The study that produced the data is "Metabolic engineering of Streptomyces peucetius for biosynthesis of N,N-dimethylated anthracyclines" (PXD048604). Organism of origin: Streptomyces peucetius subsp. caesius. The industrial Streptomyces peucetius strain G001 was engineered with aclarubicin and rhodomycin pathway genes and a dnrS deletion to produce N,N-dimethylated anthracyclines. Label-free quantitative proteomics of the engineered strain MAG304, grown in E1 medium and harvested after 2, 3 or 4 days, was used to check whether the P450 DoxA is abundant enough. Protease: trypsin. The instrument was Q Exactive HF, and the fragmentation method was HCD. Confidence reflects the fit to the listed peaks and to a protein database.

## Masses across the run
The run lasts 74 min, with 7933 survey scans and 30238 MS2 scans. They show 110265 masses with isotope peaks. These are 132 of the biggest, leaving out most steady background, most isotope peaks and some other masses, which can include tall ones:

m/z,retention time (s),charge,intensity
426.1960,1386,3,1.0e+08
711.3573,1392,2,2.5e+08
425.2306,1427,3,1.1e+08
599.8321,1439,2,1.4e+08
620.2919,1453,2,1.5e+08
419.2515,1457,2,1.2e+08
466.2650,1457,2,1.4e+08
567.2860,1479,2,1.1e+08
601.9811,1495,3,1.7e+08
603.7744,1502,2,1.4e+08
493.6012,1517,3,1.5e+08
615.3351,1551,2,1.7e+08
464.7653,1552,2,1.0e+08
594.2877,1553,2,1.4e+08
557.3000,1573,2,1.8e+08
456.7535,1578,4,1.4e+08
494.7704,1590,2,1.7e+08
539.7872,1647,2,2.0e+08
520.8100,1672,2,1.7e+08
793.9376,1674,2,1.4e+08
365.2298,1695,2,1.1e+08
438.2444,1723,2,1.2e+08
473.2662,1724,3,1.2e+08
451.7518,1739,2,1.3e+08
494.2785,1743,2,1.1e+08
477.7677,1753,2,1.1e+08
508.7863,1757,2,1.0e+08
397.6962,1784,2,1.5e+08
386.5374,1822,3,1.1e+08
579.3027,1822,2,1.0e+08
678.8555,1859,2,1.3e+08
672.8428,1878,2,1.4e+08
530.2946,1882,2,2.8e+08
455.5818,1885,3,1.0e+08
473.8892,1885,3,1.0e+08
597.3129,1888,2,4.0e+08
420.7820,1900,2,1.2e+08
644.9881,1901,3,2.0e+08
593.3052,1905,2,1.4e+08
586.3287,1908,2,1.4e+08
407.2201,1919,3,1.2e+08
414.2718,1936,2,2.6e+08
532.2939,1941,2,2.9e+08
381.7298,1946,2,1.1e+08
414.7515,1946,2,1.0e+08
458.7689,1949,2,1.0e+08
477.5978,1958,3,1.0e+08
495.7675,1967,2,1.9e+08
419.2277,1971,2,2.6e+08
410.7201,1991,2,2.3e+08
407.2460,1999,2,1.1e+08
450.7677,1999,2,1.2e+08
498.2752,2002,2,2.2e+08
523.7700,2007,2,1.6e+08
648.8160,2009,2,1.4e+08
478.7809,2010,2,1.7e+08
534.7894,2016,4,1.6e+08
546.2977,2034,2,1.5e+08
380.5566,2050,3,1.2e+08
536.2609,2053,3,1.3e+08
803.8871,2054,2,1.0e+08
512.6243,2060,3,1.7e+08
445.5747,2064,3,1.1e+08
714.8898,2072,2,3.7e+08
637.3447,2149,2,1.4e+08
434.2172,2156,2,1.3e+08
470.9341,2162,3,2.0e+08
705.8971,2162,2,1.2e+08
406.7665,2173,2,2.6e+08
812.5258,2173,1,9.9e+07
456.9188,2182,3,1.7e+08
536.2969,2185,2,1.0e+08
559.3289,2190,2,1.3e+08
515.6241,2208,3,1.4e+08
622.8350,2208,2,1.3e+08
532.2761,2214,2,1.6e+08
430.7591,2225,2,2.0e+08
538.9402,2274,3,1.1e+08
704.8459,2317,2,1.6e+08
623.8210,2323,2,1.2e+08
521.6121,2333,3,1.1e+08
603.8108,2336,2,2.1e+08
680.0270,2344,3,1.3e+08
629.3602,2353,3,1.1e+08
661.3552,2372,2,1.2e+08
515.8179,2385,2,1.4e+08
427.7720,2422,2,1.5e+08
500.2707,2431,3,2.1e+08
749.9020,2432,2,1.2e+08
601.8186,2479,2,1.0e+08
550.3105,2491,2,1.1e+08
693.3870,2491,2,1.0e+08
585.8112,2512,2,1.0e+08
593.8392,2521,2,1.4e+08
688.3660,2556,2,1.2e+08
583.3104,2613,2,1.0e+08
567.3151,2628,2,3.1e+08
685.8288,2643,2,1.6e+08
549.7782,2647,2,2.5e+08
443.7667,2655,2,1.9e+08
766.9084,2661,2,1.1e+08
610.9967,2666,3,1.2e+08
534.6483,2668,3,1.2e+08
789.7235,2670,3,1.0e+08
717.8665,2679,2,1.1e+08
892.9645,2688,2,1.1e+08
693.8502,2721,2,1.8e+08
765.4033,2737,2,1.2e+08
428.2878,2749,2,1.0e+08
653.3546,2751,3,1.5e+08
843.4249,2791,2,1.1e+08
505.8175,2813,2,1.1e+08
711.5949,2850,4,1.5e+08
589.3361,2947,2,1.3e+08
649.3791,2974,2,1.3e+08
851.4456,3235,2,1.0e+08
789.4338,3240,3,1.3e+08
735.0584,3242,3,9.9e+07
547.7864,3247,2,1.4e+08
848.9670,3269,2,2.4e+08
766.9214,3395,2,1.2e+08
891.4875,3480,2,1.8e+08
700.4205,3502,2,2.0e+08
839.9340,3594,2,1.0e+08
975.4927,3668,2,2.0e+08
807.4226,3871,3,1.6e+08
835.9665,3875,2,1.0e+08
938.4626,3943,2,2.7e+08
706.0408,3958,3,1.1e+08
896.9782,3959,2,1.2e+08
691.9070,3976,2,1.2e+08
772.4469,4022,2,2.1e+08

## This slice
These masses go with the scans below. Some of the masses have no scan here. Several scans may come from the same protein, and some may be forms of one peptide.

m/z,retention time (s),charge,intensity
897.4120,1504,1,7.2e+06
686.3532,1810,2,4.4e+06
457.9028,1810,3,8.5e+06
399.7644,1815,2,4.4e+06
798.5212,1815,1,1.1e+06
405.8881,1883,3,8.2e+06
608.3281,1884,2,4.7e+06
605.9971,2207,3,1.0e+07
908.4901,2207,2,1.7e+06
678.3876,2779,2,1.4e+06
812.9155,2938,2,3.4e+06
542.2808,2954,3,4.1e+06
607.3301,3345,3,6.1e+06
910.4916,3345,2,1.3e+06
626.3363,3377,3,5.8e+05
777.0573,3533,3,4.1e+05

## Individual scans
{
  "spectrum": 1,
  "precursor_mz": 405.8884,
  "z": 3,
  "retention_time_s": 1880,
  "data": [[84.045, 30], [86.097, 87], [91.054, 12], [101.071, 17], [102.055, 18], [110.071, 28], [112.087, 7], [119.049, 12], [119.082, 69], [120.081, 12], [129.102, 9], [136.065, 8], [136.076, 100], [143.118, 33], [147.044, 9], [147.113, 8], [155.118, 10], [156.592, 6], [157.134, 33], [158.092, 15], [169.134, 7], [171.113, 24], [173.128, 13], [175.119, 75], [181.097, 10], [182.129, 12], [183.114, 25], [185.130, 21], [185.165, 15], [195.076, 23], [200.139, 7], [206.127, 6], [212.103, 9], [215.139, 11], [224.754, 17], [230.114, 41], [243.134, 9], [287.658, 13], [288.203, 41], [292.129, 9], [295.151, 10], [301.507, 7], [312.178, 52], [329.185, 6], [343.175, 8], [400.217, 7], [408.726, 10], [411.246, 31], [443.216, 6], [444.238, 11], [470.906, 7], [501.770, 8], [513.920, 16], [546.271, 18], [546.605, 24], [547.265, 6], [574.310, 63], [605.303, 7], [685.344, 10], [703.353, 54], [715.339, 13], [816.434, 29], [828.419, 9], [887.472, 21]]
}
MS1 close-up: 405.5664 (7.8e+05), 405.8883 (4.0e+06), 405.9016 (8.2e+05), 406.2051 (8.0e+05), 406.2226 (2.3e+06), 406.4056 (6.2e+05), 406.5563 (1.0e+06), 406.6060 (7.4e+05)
Matches:
* TQVALEYVHR - 0.99
What each peak is: 136.076 [imm. Y]; 86.097 [imm. L/I]; 175.119 [y1]; 574.310 [y4]; 703.353 [y5]; 312.178 [y2]; 230.114 [b2]; 143.118 [int(VA-CO)]; 157.134 [int(AL-CO)]; 411.246 [y3]; 84.045 [imm. E-H2O]; 816.434 [y6]; 110.071 [imm. H]; 171.113 [int(VA)]; 185.130 [int(AL)]; 887.472 [y7]; 102.055 [imm. E]; 101.071 [imm. Q]; 158.092 [y1-NH3]; 287.658 [y4++]; 215.139 [int(LE-CO)]; 444.238 [y7++]; 408.726 [y6++]; 295.151 [y2-NH3]; 685.344 [y5-H2O]; 243.134 [int(LE)]; 212.103 [b2-H2O]; 343.175 [y5-H2O++]; 400.217 [b4]; 112.087 [imm. R-NH3]; 329.185 [b3]; 156.592 [y2++]; 206.127 [y3++]

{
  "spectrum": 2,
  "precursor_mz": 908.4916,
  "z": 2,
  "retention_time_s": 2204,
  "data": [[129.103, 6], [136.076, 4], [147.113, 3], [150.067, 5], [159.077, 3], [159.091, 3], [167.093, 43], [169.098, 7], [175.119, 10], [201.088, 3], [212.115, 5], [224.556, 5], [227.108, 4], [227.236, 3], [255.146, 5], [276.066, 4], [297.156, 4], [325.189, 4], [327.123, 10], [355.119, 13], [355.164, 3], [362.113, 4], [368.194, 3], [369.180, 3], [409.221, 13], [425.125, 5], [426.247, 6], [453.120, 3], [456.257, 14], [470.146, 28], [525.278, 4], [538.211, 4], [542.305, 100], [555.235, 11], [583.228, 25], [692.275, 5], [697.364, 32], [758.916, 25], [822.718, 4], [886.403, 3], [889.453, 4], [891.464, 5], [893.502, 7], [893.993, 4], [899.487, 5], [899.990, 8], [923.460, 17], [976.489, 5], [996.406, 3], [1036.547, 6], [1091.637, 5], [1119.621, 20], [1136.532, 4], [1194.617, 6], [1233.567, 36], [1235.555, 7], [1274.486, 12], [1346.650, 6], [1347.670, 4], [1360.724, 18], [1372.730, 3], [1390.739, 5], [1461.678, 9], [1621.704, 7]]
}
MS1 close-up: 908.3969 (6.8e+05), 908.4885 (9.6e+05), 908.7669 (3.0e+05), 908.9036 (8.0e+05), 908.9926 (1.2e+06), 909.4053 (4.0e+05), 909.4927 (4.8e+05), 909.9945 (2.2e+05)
Matches:
* ALDRPVQLPEPSSPGPR - 0.90
What each peak is: 697.364 [y7]; 758.916 [y14++]; 1119.621 [b10]; 1360.724 [y13]; 923.460 [y9]; 456.257 [b4]; 409.221 [y4-NH3]; 175.119 [y1]; 899.990 [precursor-H2O++ isotope]; 426.247 [y4]; 1036.547 [y10]; 1390.739 [b13]; 255.146 [y2-NH3]; 899.487 [precursor-H2O++]; 325.189 [int(PVQ)]; 1372.730 [b13-H2O]; 369.180 [int(PSSP)]

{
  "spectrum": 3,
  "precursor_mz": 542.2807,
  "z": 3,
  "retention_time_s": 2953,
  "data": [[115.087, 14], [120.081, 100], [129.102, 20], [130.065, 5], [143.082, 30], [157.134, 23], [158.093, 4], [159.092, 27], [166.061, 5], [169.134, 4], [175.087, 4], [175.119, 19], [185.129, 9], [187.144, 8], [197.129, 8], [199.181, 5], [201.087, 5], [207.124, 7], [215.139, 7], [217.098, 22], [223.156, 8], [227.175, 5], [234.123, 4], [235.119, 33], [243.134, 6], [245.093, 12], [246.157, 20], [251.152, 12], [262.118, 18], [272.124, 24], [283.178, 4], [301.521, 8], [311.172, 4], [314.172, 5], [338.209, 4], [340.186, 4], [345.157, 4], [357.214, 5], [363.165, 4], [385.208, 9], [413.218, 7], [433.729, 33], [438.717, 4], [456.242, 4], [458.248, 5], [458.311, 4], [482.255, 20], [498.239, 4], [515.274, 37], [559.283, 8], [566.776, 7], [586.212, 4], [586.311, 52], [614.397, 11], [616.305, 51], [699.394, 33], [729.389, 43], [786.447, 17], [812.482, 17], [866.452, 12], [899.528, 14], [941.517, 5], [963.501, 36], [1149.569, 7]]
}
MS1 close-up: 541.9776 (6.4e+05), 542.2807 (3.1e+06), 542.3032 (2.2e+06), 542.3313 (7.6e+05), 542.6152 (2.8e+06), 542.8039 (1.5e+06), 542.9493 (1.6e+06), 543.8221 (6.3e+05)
Matches:
* FNTIWPHLGPSEAR - 0.99
What each peak is: 120.081 [imm. F]; 616.305 [y6]; 729.389 [y7]; 963.501 [y9]; 433.729 [y8++]; 235.119 [int(PH)]; 159.092 [imm. W]; 246.157 [y2]; 482.255 [y9++]; 175.119 [y1]; 262.118 [b2]; 245.093 [b2-NH3]; 251.152 [int(HL)]; 866.452 [y8]; 223.156 [int(HL-CO)]; 187.144 [int(TI-CO)]; 559.283 [y5]; 197.129 [int(TI-H2O)]; 215.139 [int(TI)]; 1149.569 [y10]; 207.124 [int(PH-CO)]; 566.776 [y10-NH3++]; 201.087 [int(EA)]; 345.157 [b3-H2O]; 158.093 [y1-NH3]; 234.123 [a2]; 363.165 [b3]
Probable second peptide in the scan: AAELLAGPWR, charge 2, m/z 542.30; its peaks: 143.082 [b2]; 272.124 [b3]; 385.208 [b4]; 458.248 [y3]; 515.274 [y4]; 586.311 [y5]; 699.394 [y6]; 812.482 [y7]; 941.517 [y8]

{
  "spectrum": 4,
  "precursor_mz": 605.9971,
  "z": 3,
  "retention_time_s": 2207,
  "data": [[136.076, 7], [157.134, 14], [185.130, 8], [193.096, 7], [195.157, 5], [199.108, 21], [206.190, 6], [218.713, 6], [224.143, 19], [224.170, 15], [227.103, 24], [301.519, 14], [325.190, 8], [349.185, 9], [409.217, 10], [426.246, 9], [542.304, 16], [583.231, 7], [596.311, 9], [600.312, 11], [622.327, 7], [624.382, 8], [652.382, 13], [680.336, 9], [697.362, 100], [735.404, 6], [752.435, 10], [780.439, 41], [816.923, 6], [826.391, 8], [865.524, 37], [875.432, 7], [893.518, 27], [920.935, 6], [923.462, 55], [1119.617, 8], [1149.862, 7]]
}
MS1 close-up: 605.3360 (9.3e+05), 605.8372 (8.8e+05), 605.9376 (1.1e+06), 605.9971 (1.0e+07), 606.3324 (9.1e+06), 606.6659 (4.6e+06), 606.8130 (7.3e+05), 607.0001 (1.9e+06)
Same neutral mass as scan 2, in a different charge state and at about the same time. Shared peaks include that scan's b10, y4, y7 and y9.
Matches:
* ALDRPVQLPEPSSPGPR - 0.99
What each peak is: 697.362 [y7]; 923.462 [y9]; 780.439 [b7]; 865.524 [a8]; 893.518 [b8]; 227.103 [int(PE)]; 199.108 [int(PE-CO)]; 157.134 [a2]; 652.382 [b6]; 600.312 [y6]; 409.217 [y4-NH3]; 426.246 [y4]; 349.185 [y7++]; 680.336 [y7-NH3]; 185.130 [b2]; 325.190 [int(PVQ)]; 1119.617 [b10]; 624.382 [a6]

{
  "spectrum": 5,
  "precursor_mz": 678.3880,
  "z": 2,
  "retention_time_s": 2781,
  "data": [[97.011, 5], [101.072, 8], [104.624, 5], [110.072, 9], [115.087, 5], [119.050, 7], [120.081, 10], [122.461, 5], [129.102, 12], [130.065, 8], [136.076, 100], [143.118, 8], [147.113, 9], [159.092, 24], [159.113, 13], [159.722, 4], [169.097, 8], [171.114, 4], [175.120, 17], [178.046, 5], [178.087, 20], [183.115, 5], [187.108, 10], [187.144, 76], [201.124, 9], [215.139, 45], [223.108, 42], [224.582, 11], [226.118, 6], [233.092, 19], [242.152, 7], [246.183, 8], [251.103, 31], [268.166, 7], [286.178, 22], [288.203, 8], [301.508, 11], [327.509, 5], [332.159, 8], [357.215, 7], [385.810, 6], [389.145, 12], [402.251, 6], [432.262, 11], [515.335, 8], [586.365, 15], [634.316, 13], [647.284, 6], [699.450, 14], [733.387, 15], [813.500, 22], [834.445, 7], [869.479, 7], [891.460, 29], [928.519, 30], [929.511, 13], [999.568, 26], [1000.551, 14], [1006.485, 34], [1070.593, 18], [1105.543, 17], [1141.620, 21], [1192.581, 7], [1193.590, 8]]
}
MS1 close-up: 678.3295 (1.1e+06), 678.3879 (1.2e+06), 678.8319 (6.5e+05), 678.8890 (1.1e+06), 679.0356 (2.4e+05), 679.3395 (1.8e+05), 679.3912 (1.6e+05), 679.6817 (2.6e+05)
Matches:
* TLAAAN[Deamidated]NLALNLR - 0.95
What each peak is: 187.144 [a2]; 215.139 [b2]; 928.519 [y8]; 999.568 [y9]; 813.500 [y7]; 286.178 [b3]; 1141.620 [y11]; 1070.593 [y10]; 175.120 [y1]; 586.365 [y5]; 699.450 [y6]; 288.203 [y2]; 515.335 [y4]; 268.166 [b3-H2O]; 357.215 [b4]; 402.251 [y3]

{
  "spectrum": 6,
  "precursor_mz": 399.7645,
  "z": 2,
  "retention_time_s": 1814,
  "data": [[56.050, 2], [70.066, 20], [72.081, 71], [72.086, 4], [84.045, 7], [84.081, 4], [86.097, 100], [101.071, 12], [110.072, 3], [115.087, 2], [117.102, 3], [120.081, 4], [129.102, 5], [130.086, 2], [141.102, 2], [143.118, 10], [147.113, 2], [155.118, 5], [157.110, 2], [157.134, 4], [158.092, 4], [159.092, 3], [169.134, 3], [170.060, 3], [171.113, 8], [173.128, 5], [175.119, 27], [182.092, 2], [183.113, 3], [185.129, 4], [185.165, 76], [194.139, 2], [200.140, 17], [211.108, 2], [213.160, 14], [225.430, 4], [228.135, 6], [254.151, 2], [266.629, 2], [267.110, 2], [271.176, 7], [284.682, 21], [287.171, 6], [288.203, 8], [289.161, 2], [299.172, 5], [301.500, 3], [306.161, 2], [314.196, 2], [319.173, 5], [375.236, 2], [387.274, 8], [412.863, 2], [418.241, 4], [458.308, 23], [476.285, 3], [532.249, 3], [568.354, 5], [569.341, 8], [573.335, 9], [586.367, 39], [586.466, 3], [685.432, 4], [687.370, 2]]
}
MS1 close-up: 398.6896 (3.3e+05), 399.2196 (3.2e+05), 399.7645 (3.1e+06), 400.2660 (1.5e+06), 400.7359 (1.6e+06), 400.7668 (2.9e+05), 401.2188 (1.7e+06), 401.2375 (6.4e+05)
Matches:
* LVQAVIR - 0.99
What each peak is: 86.097 [imm. L/I]; 185.165 [a2]; 72.081 [imm. V]; 586.367 [y5]; 175.119 [y1]; 458.308 [y4]; 200.140 [int(VQ-CO)]; 213.160 [b2]; 101.071 [imm. Q]; 143.118 [int(AV-CO)]; 288.203 [y2]; 387.274 [y3]; 171.113 [int(AV)]; 569.341 [y5-NH3]; 271.176 [y2-NH3]; 84.045 [imm. Q-NH3]; 228.135 [int(VQ)]; 299.172 [int(VQA)]; 158.092 [y1-NH3]; 685.432 [y6]; 157.110 [y1-H2O]

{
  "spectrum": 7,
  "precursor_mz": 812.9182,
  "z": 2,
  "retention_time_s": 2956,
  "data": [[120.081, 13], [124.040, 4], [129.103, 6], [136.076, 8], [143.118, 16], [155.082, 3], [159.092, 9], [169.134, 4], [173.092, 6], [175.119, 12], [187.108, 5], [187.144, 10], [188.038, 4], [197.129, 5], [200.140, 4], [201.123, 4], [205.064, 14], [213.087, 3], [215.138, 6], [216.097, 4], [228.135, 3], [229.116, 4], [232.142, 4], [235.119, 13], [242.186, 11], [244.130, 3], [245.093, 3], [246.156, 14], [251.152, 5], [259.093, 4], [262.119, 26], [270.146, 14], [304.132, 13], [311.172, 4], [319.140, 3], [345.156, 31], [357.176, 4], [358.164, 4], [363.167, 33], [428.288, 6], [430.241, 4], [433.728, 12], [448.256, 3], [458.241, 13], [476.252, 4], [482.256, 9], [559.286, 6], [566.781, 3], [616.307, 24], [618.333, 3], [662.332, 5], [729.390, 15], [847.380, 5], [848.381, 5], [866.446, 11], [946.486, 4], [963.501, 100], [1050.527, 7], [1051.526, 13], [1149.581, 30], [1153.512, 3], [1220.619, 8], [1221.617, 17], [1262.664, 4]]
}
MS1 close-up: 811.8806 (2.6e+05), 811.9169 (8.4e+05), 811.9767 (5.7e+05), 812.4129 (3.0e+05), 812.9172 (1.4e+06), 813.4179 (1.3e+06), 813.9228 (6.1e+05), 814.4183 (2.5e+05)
Same neutral mass as scan 3, at another charge and at about the same time. Shared peaks include that scan's y5, y6, y7, y8, y8++, y9, y9++ and y10.
Matches:
* FNTIWPHLGPSEAR - 0.99
What each peak is: 963.501 [y9]; 363.167 [b3]; 345.156 [b3-H2O]; 1149.581 [y10]; 262.119 [b2]; 616.307 [y6]; 729.390 [y7]; 246.156 [y2]; 458.241 [b4-H2O]; 235.119 [int(PH)]; 120.081 [imm. F]; 175.119 [y1]; 433.728 [y8++]; 866.446 [y8]; 187.144 [int(TI-CO)]; 482.256 [y9++]; 159.092 [imm. W]; 559.286 [y5]; 215.138 [int(TI)]; 662.332 [b5]; 251.152 [int(HL)]; 197.129 [int(TI-H2O)]; 216.097 [int(NT)]; 476.252 [b4]; 1262.664 [y11]; 245.093 [b2-NH3]; 566.781 [y10-NH3++]; 448.256 [a4]; 155.082 [int(GP)]

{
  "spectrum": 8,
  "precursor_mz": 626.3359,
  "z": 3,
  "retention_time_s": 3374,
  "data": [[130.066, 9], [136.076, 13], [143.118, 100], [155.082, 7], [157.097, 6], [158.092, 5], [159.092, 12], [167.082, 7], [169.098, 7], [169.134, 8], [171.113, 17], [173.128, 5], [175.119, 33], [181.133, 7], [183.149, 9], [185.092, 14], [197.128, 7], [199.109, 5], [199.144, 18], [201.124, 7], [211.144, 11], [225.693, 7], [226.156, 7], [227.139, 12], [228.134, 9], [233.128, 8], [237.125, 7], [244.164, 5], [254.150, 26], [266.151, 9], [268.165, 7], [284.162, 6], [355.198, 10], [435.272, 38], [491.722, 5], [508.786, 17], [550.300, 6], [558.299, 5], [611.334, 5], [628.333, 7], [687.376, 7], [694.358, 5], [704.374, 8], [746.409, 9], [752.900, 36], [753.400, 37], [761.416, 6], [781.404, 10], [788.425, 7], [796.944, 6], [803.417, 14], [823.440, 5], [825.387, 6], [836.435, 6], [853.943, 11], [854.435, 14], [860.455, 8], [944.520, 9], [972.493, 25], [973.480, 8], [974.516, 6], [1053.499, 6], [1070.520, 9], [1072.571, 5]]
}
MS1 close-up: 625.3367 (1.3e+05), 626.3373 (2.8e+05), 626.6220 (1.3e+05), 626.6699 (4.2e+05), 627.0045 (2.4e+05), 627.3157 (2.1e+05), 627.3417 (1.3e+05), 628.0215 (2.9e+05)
Matches:
* [Carbamidomethyl]-LTTPYIDRNPVDLFR - 0.90
What each peak is: 143.118 [a1]; 435.272 [y3]; 753.400 [y12++ isotope]; 752.900 [y12++]; 175.119 [y1]; 254.150 [b2-H2O]; 171.113 [b1]; 508.786 [y8++]; 803.417 [y13++]; 136.076 [imm. Y]; 853.943 [y14++]; 355.198 [b3-H2O]; 746.409 [b6]; 704.374 [y11++]; 169.134 [int(PV-CO)]; 860.455 [y7]; 197.128 [int(PV)]; 550.300 [y4]; 158.092 [y1-NH3]; 199.109 [int(TP)]; 244.164 [a2]

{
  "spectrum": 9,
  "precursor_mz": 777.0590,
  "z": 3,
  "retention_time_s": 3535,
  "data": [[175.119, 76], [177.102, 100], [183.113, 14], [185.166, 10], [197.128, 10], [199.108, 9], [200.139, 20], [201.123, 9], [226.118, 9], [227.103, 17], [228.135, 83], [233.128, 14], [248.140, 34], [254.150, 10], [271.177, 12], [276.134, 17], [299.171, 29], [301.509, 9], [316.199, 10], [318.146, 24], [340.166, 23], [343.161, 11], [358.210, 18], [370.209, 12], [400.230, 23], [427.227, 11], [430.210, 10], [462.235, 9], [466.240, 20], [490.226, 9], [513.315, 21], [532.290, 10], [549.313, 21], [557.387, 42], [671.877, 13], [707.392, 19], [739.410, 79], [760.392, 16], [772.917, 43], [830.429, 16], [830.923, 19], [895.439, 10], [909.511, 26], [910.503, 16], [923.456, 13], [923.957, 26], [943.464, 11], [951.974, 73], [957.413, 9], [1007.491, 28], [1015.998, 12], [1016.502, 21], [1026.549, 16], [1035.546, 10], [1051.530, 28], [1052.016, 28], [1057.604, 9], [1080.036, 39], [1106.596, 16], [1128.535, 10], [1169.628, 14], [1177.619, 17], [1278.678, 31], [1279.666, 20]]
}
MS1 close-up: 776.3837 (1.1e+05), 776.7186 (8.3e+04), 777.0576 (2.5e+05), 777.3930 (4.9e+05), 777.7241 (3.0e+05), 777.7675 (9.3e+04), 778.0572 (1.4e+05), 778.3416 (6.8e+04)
Matches:
* [Carbamidomethyl]-LGAQGGEDMAAASQEAIDLLRR - 0.85
* none of these - 0.15
What each peak is: 228.135 [b2]; 175.119 [y1]; 951.974 [y18++]; 772.917 [y14++]; 557.387 [y4]; 1080.036 [y21++]; 299.171 [b3]; 1051.530 [y20++]; 1007.491 [y19-NH3++]; 923.957 [y17++ isotope]; 1016.502 [y19++ isotope]; 466.240 [b5-H2O]; 200.139 [a2]; 707.392 [y13++]; 830.429 [y15++]; 671.877 [y12++]; 923.456 [y17++]; 271.177 [a3]; 1015.998 [y19++]; 943.464 [y18-NH3++]; 427.227 [b4]

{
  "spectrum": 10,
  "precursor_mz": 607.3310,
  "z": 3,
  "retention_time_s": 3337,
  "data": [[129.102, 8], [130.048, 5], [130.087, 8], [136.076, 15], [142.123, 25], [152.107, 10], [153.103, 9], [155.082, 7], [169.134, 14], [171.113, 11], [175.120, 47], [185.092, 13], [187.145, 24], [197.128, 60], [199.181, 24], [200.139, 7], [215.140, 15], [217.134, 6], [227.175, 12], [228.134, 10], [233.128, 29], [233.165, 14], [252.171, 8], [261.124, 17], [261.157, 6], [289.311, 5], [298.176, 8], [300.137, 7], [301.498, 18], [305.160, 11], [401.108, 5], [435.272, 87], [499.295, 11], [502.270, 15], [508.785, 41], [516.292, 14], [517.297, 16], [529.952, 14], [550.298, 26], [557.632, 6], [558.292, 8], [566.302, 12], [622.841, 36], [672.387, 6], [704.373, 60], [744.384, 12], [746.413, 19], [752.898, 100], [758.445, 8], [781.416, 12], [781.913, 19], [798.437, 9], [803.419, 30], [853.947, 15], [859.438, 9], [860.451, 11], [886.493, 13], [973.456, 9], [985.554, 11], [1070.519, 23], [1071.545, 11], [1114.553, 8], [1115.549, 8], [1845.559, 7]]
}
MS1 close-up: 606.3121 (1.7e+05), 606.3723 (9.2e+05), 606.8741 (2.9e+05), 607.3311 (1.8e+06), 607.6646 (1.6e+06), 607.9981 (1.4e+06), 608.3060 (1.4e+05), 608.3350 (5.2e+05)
Against scan 8, this peptide measures about 57.01 Da lighter. Recurring here: scan 8's y1, y3, y4, y8++, y11++, y12++, y13++ and y14++.
Matches:
* LTTPYIDRNPVDLFR - 0.99
What each peak is: 752.898 [y12++]; 435.272 [y3]; 197.128 [b2-H2O]; 704.373 [y11++]; 175.120 [y1]; 508.785 [y8++]; 622.841 [y10++]; 803.419 [y13++]; 233.128 [int(PY-CO)]; 550.298 [y4]; 187.145 [a2]; 746.413 [y6]; 261.124 [int(PY)]; 136.076 [imm. Y]; 502.270 [y12+++]; 853.947 [y14++]; 215.140 [b2]; 744.384 [y12-NH3++]; 566.302 [y9++]; 305.160 [y2-NH3]; 298.176 [b3-H2O]; 558.292 [b5-H2O]

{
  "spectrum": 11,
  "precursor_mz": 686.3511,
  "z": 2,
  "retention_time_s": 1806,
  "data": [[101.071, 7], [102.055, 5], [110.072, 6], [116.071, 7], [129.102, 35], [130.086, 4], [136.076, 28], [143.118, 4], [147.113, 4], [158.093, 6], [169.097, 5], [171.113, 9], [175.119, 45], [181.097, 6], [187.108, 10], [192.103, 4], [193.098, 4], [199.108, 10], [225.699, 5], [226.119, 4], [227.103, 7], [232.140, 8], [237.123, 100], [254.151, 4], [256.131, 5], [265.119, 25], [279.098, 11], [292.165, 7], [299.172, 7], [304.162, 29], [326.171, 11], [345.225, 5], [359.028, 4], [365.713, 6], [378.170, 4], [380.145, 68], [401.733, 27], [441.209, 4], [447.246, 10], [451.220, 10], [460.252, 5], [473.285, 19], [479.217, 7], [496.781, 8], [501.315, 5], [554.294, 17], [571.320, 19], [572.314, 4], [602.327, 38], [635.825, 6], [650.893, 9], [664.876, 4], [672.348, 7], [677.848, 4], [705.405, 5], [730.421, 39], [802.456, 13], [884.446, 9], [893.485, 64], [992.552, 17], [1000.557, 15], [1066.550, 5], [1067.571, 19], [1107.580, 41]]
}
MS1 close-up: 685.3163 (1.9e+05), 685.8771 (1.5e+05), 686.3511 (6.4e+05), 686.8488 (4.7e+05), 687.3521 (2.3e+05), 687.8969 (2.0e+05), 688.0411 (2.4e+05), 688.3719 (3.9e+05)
Matches:
* TYDVYKEQLGR - 0.99
What each peak is: 237.123 [a2]; 380.145 [b3]; 893.485 [y7]; 175.119 [y1]; 1107.580 [y9]; 730.421 [y6]; 602.327 [y5]; 136.076 [imm. Y]; 265.119 [b2]; 473.285 [y4]; 554.294 [y9++]; 992.552 [y8]; 279.098 [int(YD)]; 451.220 [a4]; 447.246 [y7++]; 171.113 [int(LG)]; 232.140 [y2]; 496.781 [y8++]; 292.165 [int(YK)]; 101.071 [imm. Q]; 299.172 [int(QLG)]; 479.217 [b4]; 158.093 [y1-NH3]; 635.825 [y10++]; 365.713 [y6++]; 345.225 [y3]; 102.055 [imm. E]; 441.209 [b7-H2O++]; 143.118 [int(LG-CO)]

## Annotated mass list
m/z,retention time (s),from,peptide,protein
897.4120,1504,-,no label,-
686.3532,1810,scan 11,TYDVYKEQLGR,fxsT
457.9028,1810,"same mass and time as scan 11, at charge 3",TYDVYKEQLGR,fxsT
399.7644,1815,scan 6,LVQAVIR,fxsT
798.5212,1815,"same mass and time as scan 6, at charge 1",LVQAVIR,fxsT
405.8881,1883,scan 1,TQVALEYVHR,fxsT
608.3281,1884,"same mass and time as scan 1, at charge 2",TQVALEYVHR,fxsT
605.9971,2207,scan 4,ALDRPVQLPEPSSPGPR,fxsT
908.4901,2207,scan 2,ALDRPVQLPEPSSPGPR,fxsT
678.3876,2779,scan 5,TLAAAN[Deamidated]NLALNLR,fxsT
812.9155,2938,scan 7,FNTIWPHLGPSEAR,fxsT
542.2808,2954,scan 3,FNTIWPHLGPSEAR,fxsT
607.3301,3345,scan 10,LTTPYIDRNPVDLFR,fxsT
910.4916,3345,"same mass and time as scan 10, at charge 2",LTTPYIDRNPVDLFR,fxsT
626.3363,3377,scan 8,[Carbamidomethyl]-LTTPYIDRNPVDLFR,fxsT
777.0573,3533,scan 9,[Carbamidomethyl]-LGAQGGEDMAAASQEAIDLLRR,fxsT

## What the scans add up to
- Scans 1, 2, 3, 4, 5, 6, 7, 8, 9, 10 and 11: 8 peptides of FxSxx-COOH system tetratricopeptide repeat protein (fxsT, A0ABY6I2X8). These scans cover residues 434-448, 461-477, 534-543, 573-594, 810-816, 855-868, 1001-1013 and 1070-1080 of its 1313 residues.